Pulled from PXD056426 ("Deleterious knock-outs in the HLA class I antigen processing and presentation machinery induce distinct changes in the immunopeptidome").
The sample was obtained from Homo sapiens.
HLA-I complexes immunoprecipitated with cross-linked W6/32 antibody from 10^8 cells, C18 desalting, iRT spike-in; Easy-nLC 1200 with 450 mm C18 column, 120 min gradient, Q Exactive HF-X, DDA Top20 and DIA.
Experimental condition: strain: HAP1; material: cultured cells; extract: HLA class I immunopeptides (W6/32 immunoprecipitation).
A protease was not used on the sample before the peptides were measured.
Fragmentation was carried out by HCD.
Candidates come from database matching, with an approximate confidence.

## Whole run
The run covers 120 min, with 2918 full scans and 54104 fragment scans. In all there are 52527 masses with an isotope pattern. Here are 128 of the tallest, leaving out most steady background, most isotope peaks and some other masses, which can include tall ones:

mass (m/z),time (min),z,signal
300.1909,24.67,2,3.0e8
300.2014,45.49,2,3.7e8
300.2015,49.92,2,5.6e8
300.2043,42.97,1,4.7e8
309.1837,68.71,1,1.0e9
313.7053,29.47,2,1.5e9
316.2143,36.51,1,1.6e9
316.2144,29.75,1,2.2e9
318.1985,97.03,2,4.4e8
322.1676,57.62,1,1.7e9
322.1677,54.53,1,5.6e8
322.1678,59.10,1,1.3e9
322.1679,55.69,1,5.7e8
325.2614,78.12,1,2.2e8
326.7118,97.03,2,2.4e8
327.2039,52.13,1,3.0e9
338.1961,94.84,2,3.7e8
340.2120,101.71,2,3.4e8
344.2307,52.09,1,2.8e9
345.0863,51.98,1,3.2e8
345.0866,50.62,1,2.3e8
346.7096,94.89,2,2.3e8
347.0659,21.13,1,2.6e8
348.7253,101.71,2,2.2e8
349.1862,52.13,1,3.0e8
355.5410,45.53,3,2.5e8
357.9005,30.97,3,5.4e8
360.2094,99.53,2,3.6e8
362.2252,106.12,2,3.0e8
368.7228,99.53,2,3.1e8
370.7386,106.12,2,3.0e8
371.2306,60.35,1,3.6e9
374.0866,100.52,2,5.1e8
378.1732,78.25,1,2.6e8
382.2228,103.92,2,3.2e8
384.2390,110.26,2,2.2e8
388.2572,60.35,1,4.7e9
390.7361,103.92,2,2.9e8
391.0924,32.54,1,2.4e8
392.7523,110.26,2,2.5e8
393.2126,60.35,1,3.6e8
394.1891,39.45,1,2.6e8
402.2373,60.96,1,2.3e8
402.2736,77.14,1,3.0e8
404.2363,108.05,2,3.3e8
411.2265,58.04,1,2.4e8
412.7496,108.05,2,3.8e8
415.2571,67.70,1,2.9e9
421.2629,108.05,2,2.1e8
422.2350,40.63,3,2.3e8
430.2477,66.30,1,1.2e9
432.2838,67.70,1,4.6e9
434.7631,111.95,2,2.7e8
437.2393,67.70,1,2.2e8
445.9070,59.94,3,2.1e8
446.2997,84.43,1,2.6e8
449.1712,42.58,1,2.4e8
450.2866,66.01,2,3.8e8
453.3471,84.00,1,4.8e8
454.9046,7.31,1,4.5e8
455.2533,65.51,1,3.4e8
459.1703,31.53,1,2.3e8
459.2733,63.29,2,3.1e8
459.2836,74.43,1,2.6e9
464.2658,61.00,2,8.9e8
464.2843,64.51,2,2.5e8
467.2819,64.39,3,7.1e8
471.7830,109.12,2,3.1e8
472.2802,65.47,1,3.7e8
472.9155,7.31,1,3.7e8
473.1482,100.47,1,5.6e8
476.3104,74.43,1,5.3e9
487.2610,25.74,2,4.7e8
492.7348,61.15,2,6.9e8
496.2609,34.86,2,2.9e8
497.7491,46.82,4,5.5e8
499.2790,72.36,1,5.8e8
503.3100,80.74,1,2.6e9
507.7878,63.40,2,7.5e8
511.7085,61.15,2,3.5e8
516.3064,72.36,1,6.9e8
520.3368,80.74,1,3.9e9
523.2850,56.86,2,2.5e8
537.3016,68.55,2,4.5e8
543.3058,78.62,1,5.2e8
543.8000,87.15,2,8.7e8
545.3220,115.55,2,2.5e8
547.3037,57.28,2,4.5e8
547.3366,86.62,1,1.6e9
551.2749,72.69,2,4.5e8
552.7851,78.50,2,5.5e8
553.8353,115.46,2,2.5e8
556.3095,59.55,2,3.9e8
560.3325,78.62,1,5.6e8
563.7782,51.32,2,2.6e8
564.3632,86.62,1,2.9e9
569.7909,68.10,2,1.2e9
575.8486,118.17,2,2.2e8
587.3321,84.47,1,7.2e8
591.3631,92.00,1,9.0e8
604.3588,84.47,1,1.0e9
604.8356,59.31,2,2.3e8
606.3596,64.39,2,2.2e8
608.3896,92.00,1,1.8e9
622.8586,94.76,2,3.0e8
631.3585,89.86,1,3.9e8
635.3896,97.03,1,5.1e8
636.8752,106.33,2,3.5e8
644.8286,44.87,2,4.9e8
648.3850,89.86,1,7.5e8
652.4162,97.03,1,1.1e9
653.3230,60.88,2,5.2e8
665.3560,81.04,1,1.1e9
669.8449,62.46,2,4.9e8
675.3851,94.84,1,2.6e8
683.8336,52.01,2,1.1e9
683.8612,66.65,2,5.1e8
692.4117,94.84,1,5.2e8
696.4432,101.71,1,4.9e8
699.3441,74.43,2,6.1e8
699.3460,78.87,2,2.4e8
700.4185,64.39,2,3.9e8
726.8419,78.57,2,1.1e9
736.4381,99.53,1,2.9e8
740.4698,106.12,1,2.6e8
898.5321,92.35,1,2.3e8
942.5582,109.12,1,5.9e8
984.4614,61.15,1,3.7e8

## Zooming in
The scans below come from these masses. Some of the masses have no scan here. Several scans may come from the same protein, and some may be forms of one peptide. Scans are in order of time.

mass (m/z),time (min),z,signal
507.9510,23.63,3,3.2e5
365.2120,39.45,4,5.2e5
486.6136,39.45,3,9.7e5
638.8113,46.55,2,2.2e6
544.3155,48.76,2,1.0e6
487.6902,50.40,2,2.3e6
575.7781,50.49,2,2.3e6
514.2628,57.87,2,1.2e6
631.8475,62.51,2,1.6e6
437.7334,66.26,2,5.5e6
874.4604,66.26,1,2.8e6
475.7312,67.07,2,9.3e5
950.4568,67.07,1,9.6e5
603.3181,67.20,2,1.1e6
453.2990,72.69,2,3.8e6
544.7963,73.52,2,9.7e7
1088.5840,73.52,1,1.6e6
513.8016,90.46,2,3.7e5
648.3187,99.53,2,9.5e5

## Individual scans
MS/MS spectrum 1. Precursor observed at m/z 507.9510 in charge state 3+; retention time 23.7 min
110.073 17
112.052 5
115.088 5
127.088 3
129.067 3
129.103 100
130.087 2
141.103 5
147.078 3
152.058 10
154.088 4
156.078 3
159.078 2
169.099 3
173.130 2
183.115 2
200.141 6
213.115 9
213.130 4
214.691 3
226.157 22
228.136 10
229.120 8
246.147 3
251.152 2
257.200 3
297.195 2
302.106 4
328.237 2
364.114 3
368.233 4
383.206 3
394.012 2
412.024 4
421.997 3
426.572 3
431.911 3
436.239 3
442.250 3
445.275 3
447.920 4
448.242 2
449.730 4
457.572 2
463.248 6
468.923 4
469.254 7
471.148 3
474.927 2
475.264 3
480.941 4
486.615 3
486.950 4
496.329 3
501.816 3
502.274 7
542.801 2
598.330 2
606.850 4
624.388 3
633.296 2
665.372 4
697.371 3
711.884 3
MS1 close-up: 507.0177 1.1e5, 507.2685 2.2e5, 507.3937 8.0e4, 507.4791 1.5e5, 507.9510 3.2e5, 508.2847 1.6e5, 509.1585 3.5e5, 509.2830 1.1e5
Proposed peptide: KM[+15.9949]DELHKKLHQV
Estimated confidence: 99%
Next best: nothing close
Protein: Mitotic checkpoint serine/threonine-protein kinase BUB1 (BUB1, O43683)
Peak annotations: 246.147 = y2, 383.206 = y3, 624.388 = y5, 445.275 = y7++, 501.816 = y8++, 697.371 = y11++, 633.296 = b5, 449.730 = b7++, 228.136 = y2-H2O, 229.120 = y2-NH3, 368.233 = y6-NH3++, 665.372 = y11-CH4SO++, 486.615 = precursor-CH4SO+++, 502.274 = precursor-NH3+++, 110.073 = immonium H, 486.950 = precursor-CH4SO+++ isotope

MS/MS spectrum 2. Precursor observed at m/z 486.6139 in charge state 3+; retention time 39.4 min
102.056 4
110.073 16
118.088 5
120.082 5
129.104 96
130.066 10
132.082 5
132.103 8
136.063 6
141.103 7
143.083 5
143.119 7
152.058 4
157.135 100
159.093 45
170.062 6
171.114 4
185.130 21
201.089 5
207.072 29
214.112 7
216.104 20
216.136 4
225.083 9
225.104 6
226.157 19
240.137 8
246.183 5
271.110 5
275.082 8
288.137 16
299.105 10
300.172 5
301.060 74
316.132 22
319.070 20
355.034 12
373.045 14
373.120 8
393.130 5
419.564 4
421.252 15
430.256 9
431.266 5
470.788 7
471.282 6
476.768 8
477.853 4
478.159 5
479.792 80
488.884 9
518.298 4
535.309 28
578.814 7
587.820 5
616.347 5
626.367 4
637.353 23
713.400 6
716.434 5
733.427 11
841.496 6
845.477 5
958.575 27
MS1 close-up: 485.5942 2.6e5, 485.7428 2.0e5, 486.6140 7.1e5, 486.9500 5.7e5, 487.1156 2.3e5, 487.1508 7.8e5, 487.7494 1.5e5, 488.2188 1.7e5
Proposed peptide: ALWEPKSKNASKV
Estimated confidence: 99%
Next best: nothing close
Protein: Nuclear nucleic acid-binding protein C1D (C1D, Q13901)
Peak annotations: 118.088 = y1, 246.183 = y2, 518.298 = y5, 733.427 = y7, 431.266 = y8++, 958.575 = y9, 479.792 = y9++, 637.353 = y11++, 185.130 = b2, 470.788 = y9-H2O++, 471.282 = y9-NH3++, 535.309 = y10-H2O++, 157.135 = a2, 626.367 = int PKSKNA, 102.056 = immonium E, 159.093 = immonium W

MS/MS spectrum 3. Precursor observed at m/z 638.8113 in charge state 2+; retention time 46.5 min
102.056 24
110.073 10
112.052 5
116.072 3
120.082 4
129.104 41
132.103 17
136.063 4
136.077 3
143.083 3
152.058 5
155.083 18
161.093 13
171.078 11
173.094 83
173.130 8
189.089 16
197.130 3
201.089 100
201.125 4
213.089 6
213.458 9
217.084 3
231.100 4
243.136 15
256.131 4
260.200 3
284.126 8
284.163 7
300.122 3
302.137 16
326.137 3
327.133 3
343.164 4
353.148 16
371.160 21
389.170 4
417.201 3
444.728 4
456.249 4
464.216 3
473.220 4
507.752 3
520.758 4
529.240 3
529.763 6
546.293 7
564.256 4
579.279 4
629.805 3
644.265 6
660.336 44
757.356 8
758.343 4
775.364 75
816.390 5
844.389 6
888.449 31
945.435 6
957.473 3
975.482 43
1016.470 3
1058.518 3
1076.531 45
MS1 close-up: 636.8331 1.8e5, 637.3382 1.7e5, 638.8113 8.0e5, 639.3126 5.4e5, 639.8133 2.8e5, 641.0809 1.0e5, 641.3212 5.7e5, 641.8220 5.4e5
Proposed peptide: AETSIDNREEL
Estimated confidence: 99%
Next best: nothing close
Protein: Phospholipid-transporting ATPase VD (ATP10D, Q9P241)
Peak annotations: 132.103 = y1, 546.293 = y4, 660.336 = y5, 775.364 = y6, 888.449 = y7, 444.728 = y7++, 975.482 = y8, 1076.531 = y9, 201.089 = b2, 302.137 = b3, 389.170 = b4, 1016.470 = b9, 243.136 = y2-H2O, 757.356 = y6-H2O, 758.343 = y6-NH3, 957.473 = y8-H2O, 1058.518 = y9-H2O, 529.763 = y9-H2O++, 284.126 = b3-H2O, 371.160 = b4-H2O, 564.256 = b10-H2O++, 173.094 = a2, 629.805 = precursor-H2O++, 161.093 = int TS-CO, 171.078 = int TS-H2O, 173.130 = int SI-CO, 189.089 = int TS, 201.125 = int SI, 213.089 = int ET-H2O, 231.100 = int ET, 343.164 = int IDN, 417.201 = int TSID, 529.240 = int NREE, 102.056 = immonium E

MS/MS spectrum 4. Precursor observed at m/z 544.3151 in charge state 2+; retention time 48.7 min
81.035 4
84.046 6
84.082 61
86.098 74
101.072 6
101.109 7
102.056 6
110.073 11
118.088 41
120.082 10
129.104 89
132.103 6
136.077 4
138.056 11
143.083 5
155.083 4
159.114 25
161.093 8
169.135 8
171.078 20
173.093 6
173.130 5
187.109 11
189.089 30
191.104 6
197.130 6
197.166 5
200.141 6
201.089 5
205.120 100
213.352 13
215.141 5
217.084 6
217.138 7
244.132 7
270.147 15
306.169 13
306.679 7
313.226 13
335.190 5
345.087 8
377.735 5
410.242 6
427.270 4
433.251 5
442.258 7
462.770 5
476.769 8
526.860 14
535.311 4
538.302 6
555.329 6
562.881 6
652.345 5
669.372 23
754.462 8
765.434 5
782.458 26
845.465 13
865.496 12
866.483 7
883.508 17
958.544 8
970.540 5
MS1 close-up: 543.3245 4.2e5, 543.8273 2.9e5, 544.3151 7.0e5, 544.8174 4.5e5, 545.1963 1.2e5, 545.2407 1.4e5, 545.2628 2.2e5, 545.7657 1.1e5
Proposed peptide: KAINQGGLTSV
Estimated confidence: 99%
Next best: nothing close
Protein: Proteasome subunit alpha type-6 (PSMA6, P60900)
Peak annotations: 118.088 = y1, 205.120 = y2, 306.169 = y3, 200.141 = b2, 313.226 = b3, 427.270 = b4, 555.329 = b5, 306.679 = b6++, 669.372 = b7, 335.190 = b7++, 782.458 = b8, 883.508 = b9, 442.258 = b9++, 970.540 = b10, 187.109 = y2-H2O, 410.242 = b4-NH3, 538.302 = b5-NH3, 652.345 = b7-NH3, 765.434 = b8-NH3, 865.496 = b9-H2O, 866.483 = b9-NH3, 433.251 = b9-H2O++, 476.769 = b10-H2O++, 101.109 = a1, 754.462 = a8, 535.311 = precursor-H2O++, 161.093 = int TS-CO, 171.078 = int TS-H2O, 189.089 = int TS, 197.130 = int LT-H2O, 215.141 = int LT, 84.046 = immonium Q-NH3, 84.082 = immonium K-NH3, 86.098 = immonium L/I, 101.072 = immonium Q

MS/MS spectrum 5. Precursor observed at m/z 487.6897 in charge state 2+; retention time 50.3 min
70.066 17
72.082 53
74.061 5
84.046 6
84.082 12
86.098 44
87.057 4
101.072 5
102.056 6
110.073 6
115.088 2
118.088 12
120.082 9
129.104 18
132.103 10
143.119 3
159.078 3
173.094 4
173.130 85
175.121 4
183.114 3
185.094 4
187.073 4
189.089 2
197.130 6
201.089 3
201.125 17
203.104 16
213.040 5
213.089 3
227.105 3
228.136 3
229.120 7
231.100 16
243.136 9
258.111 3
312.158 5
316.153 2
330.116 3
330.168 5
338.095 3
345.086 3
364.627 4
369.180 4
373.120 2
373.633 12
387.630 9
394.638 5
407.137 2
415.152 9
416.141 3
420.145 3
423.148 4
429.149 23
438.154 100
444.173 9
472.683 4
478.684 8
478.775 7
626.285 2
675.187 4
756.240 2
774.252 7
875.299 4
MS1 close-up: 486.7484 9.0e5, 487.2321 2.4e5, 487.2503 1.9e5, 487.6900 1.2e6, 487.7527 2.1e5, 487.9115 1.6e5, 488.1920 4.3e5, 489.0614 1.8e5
Proposed peptide: not identified

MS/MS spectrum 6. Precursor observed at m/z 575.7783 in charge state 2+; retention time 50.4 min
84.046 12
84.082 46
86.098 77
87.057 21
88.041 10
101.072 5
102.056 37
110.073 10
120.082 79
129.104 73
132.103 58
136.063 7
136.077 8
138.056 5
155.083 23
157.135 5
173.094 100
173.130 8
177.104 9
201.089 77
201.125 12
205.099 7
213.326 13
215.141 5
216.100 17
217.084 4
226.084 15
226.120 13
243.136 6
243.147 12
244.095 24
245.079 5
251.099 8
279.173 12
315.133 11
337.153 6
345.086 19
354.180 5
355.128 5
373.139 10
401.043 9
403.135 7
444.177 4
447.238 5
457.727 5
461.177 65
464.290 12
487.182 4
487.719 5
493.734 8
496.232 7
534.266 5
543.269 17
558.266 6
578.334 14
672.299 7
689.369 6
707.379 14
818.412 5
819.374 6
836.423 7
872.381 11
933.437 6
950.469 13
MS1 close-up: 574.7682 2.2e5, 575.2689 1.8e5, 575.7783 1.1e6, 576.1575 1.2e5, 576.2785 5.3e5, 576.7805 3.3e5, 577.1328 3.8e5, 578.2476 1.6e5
Proposed peptide: AENEENKGFL
Estimated confidence: 99%
Next best: nothing close
Protein: Membralin (TMEM259, Q4ZIN3)
Peak annotations: 132.103 = y1, 279.173 = y2, 464.290 = y4, 578.334 = y5, 707.379 = y6, 836.423 = y7, 950.469 = y8, 201.089 = b2, 315.133 = b3, 444.177 = b4, 872.381 = b8, 689.369 = y6-H2O, 818.412 = y7-H2O, 933.437 = y8-NH3, 173.094 = a2, 177.104 = int GF-CO, 205.099 = int GF, 216.100 = int EN-CO, 226.084 = int EN-H2O, 243.147 = int NK, 244.095 = int EN, 355.128 = int ENE-H2O, 373.139 = int ENE, 447.238 = int NKGF, 487.182 = int NEEN, 84.046 = immonium E-H2O, 84.082 = immonium K-NH3, 86.098 = immonium L/I, 87.057 = immonium N, 102.056 = immonium E, 120.082 = immonium F

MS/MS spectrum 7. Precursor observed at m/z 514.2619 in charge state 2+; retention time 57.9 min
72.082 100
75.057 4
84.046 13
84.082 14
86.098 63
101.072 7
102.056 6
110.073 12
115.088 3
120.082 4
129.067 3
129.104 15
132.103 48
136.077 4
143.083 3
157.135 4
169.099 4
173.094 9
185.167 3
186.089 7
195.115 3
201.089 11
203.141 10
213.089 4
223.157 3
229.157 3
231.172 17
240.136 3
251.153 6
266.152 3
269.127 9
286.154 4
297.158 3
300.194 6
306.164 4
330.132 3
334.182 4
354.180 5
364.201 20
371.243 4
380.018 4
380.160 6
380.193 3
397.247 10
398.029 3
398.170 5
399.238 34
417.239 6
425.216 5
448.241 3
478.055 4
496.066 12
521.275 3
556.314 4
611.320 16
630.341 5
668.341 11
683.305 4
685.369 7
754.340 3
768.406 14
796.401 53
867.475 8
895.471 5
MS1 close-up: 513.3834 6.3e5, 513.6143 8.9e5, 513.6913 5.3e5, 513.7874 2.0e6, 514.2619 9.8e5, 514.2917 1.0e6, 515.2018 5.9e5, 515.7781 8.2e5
Proposed peptide: AEEAAGPGAAAL
Estimated confidence: 99%
Next best: nothing close
Protein: BTB/POZ domain-containing protein 2 (BTBD2, Q9BX70)
Peak annotations: 132.103 = y1, 203.141 = y2, 556.314 = y7, 201.089 = b2, 330.132 = b3, 683.305 = b8, 754.340 = b9, 173.094 = a2, 297.158 = int AAGP, 84.046 = immonium E-H2O, 86.098 = immonium L/I, 102.056 = immonium E

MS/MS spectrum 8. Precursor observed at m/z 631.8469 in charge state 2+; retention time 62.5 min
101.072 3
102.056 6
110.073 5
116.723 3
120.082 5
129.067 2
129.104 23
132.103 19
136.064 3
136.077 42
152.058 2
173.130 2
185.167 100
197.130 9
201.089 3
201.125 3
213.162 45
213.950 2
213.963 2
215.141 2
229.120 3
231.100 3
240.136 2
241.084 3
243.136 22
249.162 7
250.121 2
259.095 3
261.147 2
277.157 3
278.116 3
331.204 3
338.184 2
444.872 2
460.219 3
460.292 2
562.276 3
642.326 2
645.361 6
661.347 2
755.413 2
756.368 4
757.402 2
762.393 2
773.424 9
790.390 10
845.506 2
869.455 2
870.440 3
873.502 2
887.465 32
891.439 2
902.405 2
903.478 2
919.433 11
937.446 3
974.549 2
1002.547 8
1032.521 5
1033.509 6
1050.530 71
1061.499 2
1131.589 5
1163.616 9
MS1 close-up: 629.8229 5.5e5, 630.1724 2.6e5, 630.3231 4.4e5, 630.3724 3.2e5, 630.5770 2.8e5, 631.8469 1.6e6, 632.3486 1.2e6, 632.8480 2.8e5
Proposed peptide: VLYNQRVEEI
Estimated confidence: 99%
Next best: nothing close
Protein: Signal recognition particle subunit SRP68 (SRP68, Q9UHB9)
Peak annotations: 132.103 = y1, 261.147 = y2, 645.361 = y5, 773.424 = y6, 887.465 = y7, 1050.530 = y8, 1163.616 = y9, 213.162 = b2, 873.502 = b7, 1002.547 = b8, 1131.589 = b9, 243.136 = y2-H2O, 755.413 = y6-H2O, 869.455 = y7-H2O, 870.440 = y7-NH3, 1032.521 = y8-H2O, 1033.509 = y8-NH3, 757.402 = b6-NH3, 185.167 = a2, 845.506 = a7, 974.549 = a8, 201.125 = int VE-CO, 229.120 = int VE, 231.100 = int EE-CO, 241.084 = int EE-H2O, 249.162 = int LY-CO, 250.121 = int YN-CO, 259.095 = int EE, 277.157 = int LY, 278.116 = int YN, 562.276 = int YNQR, 101.072 = immonium Q, 102.056 = immonium E, 136.077 = immonium Y

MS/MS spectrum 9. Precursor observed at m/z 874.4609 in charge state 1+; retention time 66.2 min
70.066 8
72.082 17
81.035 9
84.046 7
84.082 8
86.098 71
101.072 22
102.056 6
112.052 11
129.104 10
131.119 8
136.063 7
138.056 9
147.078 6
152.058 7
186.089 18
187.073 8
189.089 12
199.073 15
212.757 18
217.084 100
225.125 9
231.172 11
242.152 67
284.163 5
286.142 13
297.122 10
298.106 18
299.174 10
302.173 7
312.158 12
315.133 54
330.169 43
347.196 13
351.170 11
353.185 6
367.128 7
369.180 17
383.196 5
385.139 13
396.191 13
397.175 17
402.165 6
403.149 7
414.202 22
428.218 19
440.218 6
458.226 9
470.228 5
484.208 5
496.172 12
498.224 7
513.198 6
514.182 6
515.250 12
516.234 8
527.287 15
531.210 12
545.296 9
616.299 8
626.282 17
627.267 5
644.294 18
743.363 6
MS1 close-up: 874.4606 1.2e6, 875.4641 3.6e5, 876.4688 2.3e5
Proposed peptide: SEIQGEVL
Estimated confidence: 85%
Next best: SELEGQVL (10%)
More than one sequence is compatible with the scan.
Protein: BAG family molecular chaperone regulator 5 (BAG5, Q9UL15)
Peak annotations, assuming the first: 231.172 = y2, 545.296 = y5, 217.084 = b2, 330.169 = b3, 458.226 = b4, 515.250 = b5, 644.294 = b6, 743.363 = b7, 527.287 = y5-H2O, 440.218 = b4-H2O, 498.224 = b5-NH3, 626.282 = b6-H2O, 627.267 = b6-NH3, 189.089 = a2, 302.173 = a3, 616.299 = a6, 286.142 = int GEV, 297.122 = int QGE-H2O, 299.174 = int IQG, 315.133 = int QGE, 414.202 = int QGEV, 428.218 = int EIQG, 72.082 = immonium V, 84.046 = immonium E-H2O, 86.098 = immonium L/I, 101.072 = immonium Q, 102.056 = immonium E

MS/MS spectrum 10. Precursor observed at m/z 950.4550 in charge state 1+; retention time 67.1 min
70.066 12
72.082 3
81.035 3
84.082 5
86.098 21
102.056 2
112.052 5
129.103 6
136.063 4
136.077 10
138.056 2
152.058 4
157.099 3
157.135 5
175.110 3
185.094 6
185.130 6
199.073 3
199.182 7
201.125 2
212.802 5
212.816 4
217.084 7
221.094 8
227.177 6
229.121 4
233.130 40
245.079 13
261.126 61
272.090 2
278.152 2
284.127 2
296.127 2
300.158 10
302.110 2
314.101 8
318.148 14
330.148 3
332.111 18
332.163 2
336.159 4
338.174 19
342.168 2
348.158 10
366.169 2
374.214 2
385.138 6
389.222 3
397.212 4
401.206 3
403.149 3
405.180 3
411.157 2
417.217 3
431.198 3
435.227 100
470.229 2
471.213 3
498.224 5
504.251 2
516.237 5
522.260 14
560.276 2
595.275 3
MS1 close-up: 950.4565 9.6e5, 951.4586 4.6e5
Proposed peptide: ALDESPYGV
Estimated confidence: 99%
Next best: nothing close
Protein: L-fucose dehydrogenase (HSD17B14, Q9BPX1)
Peak annotations: 175.110 = y2, 338.174 = y3, 435.227 = y4, 522.260 = y5, 185.130 = b2, 300.158 = b3, 516.237 = b5, 157.099 = y2-H2O, 417.217 = y4-H2O, 504.251 = y5-H2O, 498.224 = b5-H2O, 595.275 = b6-H2O, 157.135 = a2, 185.094 = int SP, 199.073 = int ES-H2O, 201.125 = int LD-CO, 217.084 = int ES, 221.094 = int YG, 229.121 = int LD, 233.130 = int PY-CO, 245.079 = int DE, 261.126 = int PY, 314.101 = int DES-H2O, 318.148 = int PYG, 330.148 = int SPY-H2O, 332.111 = int DES, 348.158 = int SPY, 405.180 = int SPYG, 70.066 = immonium P, 72.082 = immonium V, 86.098 = immonium L/I, 102.056 = immonium E, 136.077 = immonium Y

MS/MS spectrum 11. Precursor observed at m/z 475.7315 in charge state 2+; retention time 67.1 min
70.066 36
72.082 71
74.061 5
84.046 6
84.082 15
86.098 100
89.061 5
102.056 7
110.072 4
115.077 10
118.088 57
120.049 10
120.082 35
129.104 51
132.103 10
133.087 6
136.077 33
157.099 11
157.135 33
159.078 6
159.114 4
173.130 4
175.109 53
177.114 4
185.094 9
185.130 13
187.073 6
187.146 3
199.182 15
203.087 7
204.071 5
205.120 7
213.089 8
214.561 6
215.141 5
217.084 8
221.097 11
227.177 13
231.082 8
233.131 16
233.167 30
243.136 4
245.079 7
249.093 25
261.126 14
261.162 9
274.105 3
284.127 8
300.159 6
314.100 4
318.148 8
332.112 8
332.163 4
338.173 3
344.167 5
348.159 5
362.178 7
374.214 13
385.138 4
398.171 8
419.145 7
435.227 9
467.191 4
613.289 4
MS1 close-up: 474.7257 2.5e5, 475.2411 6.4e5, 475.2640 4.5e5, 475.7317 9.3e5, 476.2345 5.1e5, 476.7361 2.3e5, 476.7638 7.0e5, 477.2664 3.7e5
Same neutral mass as scan 10, at another charge and at about the same time. Recurring here: that scan's b2, b3, y2, y3 and y4.
Proposed peptide: ALDESPYGV
Estimated confidence: 99%
Next best: nothing close
Protein: L-fucose dehydrogenase (HSD17B14, Q9BPX1)
Peak annotations: 118.088 = y1, 175.109 = y2, 338.173 = y3, 435.227 = y4, 185.130 = b2, 300.159 = b3, 613.289 = b6, 157.099 = y2-H2O, 157.135 = a2, 185.094 = int SP, 217.084 = int ES, 221.097 = int YG, 233.131 = int PY-CO, 245.079 = int DE, 261.126 = int PY, 314.100 = int DES-H2O, 318.148 = int PYG, 332.112 = int DES, 348.159 = int SPY, 70.066 = immonium P, 72.082 = immonium V, 84.046 = immonium E-H2O, 86.098 = immonium L/I, 102.056 = immonium E, 136.077 = immonium Y

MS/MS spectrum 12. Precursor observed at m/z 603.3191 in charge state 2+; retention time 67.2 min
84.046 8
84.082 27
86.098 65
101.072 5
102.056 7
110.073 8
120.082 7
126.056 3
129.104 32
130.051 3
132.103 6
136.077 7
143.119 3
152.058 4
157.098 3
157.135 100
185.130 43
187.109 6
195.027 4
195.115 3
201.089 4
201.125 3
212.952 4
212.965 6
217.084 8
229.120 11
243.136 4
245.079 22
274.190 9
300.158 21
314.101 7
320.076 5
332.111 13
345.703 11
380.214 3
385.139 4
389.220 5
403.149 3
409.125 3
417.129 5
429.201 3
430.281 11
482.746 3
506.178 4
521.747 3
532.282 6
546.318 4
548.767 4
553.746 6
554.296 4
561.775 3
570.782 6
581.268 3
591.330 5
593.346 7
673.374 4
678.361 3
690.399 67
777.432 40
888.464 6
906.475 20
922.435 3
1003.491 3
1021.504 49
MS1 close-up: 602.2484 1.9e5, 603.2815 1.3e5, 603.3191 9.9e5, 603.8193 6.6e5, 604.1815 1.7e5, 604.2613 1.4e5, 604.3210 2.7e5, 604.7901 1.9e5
Against scan 11, the neutral mass is about 255.18 Da heavier. Shared peaks include that scan's b2 and b3. Shifted by that mass: scan 11's y2 to 430.281 (y4 here), y3 to 593.346 (y5 here), y4 to 690.399 (y6 here).
Proposed peptide: ALDESPYGVRV
Estimated confidence: 99%
Next best: nothing close
Protein: L-fucose dehydrogenase (HSD17B14, Q9BPX1)
Peak annotations: 274.190 = y2, 430.281 = y4, 593.346 = y5, 690.399 = y6, 345.703 = y6++, 777.432 = y7, 389.220 = y7++, 906.475 = y8, 1021.504 = y9, 185.130 = b2, 300.158 = b3, 429.201 = b4, 673.374 = y6-NH3, 380.214 = y7-H2O++, 888.464 = y8-H2O, 1003.491 = y9-H2O, 157.135 = a2, 129.104 = int GV-CO, 157.098 = int GV, 201.125 = int LD-CO, 217.084 = int ES, 229.120 = int LD, 245.079 = int DE, 314.101 = int DES-H2O, 332.111 = int DES, 84.046 = immonium E-H2O, 86.098 = immonium L/I, 102.056 = immonium E, 136.077 = immonium Y

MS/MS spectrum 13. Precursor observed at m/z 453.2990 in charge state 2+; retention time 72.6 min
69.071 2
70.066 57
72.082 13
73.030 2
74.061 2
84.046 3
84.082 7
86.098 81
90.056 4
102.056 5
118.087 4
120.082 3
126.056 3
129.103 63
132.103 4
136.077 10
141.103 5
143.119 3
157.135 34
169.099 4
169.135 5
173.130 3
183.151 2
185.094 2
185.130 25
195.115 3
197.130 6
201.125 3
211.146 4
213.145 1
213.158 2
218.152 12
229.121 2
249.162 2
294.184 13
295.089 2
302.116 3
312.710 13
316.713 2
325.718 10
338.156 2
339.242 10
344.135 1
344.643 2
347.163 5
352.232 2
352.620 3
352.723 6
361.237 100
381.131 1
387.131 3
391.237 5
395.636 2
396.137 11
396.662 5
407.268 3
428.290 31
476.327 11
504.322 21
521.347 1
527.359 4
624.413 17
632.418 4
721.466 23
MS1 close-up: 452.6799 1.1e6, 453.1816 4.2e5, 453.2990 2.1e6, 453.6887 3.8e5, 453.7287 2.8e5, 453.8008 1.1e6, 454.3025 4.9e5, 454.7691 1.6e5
Proposed peptide: IAPPVPLKA
Estimated confidence: 99%
Next best: nothing close
Protein: Mitotic checkpoint serine/threonine-protein kinase BUB1 (BUB1, O43683)
Peak annotations: 90.056 = y1, 218.152 = y2, 428.290 = y4, 527.359 = y5, 624.413 = y6, 312.710 = y6++, 721.466 = y7, 361.237 = y7++, 185.130 = b2, 201.125 = y2-NH3, 352.723 = y7-NH3++, 157.135 = a2, 141.103 = int AP-CO, 169.099 = int AP, 169.135 = int PV-CO, 183.151 = int PL-CO, 195.115 = int PP, 197.130 = int PV, 211.146 = int PL, 294.184 = int PPV, 339.242 = int PLK, 391.237 = int PPVP, 407.268 = int PVPL, 504.322 = int PPVPL, 632.418 = int PPVPLK, 70.066 = immonium P, 72.082 = immonium V, 84.082 = immonium K-NH3, 86.098 = immonium L/I

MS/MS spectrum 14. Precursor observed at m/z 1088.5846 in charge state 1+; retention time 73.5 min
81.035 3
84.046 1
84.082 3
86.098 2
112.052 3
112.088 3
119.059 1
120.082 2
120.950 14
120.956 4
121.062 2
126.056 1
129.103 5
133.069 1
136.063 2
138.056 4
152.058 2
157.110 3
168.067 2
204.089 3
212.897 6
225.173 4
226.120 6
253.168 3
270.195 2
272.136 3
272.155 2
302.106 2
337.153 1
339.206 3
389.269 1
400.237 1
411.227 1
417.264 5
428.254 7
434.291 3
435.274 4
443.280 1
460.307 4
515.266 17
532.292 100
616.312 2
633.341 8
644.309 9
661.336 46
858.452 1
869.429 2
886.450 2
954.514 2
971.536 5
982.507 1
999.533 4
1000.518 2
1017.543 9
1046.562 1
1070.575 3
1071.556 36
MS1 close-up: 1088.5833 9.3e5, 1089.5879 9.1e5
Proposed peptide: RLFDEPQLA
Estimated confidence: 99%
Next best: nothing close
Protein: BTB/POZ domain-containing protein 2 (BTBD2, Q9BX70) (or a close relative)
Peak annotations: 428.254 = y4, 270.195 = b2, 417.264 = b3, 532.292 = b4, 661.336 = b5, 886.450 = b7, 999.533 = b8, 411.227 = y4-NH3, 515.266 = b4-NH3, 644.309 = b5-NH3, 869.429 = b7-NH3, 982.507 = b8-NH3, 389.269 = a3, 633.341 = a5, 858.452 = a7, 971.536 = a8, 1070.575 = precursor-H2O, 1071.556 = precursor-NH3, 226.120 = int PQ, 339.206 = int PQL, 84.046 = immonium E-H2O, 86.098 = immonium L/I, 112.088 = immonium R-NH3, 120.082 = immonium F

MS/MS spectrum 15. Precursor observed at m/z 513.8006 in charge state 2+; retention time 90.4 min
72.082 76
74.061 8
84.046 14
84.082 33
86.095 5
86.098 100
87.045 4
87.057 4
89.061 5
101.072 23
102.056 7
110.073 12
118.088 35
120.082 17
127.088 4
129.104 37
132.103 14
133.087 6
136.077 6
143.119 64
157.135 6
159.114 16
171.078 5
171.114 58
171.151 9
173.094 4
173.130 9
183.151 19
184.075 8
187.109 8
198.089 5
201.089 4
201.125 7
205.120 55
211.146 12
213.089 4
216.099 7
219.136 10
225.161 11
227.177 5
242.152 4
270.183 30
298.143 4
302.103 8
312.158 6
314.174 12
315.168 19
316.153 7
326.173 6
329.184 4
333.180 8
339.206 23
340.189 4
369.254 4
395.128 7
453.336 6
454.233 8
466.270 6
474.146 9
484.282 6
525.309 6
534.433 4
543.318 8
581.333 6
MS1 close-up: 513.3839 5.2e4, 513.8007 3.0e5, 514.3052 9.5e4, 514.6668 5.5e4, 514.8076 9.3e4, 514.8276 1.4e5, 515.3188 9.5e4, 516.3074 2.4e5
Proposed peptide: AVVVDPIQSV
Estimated confidence: 99%
Next best: nothing close
Protein: 26S proteasome non-ATPase regulatory subunit 14 (PSMD14, O00487)
Peak annotations: 118.088 = y1, 205.120 = y2, 333.180 = y3, 543.318 = y5, 171.114 = b2, 270.183 = b3, 369.254 = b4, 484.282 = b5, 581.333 = b6, 187.109 = y2-H2O, 315.168 = y3-H2O, 316.153 = y3-NH3, 525.309 = y5-H2O, 466.270 = b5-H2O, 143.119 = a2, 183.151 = int PI-CO, 198.089 = int QS-H2O, 211.146 = int PI, 213.089 = int DP, 216.099 = int QS, 242.152 = int IQ, 312.158 = int VDP, 314.174 = int VVD, 326.173 = int DPI, 329.184 = int IQS, 339.206 = int PIQ, 454.233 = int DPIQ, 72.082 = immonium V, 84.046 = immonium Q-NH3, 86.098 = immonium L/I, 101.072 = immonium Q

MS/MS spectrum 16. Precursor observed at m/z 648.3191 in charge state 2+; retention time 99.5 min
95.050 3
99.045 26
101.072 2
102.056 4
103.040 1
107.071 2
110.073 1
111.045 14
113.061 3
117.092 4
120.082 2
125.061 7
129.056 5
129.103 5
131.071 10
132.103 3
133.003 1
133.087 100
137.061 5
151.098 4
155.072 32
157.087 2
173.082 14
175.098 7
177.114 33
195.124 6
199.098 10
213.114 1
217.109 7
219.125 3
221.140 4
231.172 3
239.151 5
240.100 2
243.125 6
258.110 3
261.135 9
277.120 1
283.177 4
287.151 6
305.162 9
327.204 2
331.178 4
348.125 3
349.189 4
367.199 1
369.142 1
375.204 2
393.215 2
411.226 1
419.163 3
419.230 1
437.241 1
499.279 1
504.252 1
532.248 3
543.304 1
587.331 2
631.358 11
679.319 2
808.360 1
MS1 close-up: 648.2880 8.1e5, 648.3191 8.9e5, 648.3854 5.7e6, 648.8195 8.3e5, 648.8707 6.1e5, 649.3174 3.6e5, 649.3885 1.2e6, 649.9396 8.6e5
Proposed peptide: AEM[+15.9949]ALFEQEVL
Estimated confidence: 90%
Next best: nothing close
Protein: RNA-binding protein 42 (RBM42, Q9BTD8)
Peak annotations: 132.103 = y1, 231.172 = y2, 348.125 = b3, 419.163 = b4, 532.248 = b5, 679.319 = b6, 808.360 = b7, 504.252 = a5, 101.072 = immonium Q, 102.056 = immonium E, 120.082 = immonium F

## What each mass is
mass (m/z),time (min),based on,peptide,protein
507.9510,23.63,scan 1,KM[+15.9949]DELHKKLHQV,BUB1
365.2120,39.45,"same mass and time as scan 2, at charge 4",ALWEPKSKNASKV,C1D
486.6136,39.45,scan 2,ALWEPKSKNASKV,C1D
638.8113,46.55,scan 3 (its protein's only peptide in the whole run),AETSIDNREEL,ATP10D (rests on one peptide)
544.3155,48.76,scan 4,KAINQGGLTSV,PSMA6
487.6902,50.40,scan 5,unassigned,-
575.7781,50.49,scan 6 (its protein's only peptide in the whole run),AENEENKGFL,TMEM259 (rests on one peptide)
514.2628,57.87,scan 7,AEEAAGPGAAAL,BTBD2
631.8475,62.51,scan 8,VLYNQRVEEI,SRP68
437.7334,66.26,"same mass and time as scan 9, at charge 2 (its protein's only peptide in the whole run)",SEIQGEVL,BAG5 (rests on one peptide)
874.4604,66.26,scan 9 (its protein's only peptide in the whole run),SEIQGEVL,BAG5 (rests on one peptide)
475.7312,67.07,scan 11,ALDESPYGV,HSD17B14
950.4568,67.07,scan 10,ALDESPYGV,HSD17B14
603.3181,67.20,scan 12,ALDESPYGVRV,HSD17B14
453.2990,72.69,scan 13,IAPPVPLKA,BUB1
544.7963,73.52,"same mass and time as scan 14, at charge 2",RLFDEPQLA,BTBD2 (or a close relative)
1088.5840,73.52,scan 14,RLFDEPQLA,BTBD2 (or a close relative)
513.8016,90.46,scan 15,AVVVDPIQSV,PSMD14
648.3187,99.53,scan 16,AEM[+15.9949]ALFEQEVL,RBM42

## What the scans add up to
- Scans 1 and 13: 2 peptides of Mitotic checkpoint serine/threonine-protein kinase BUB1 (BUB1, O43683). These scans cover residues 292-303 and 382-390 of its 1085 residues.
- Scans 7 and 14: 2 peptides of BTB/POZ domain-containing protein 2 (BTBD2, Q9BX70). These scans cover residues 77-88 and 230-238 of its 525 residues. 1 of the peptides could also come from a close relative.
- Scans 10, 11 and 12: 2 peptides of L-fucose dehydrogenase (HSD17B14, Q9BPX1). These scans cover residues 169-179 of its 270 residues.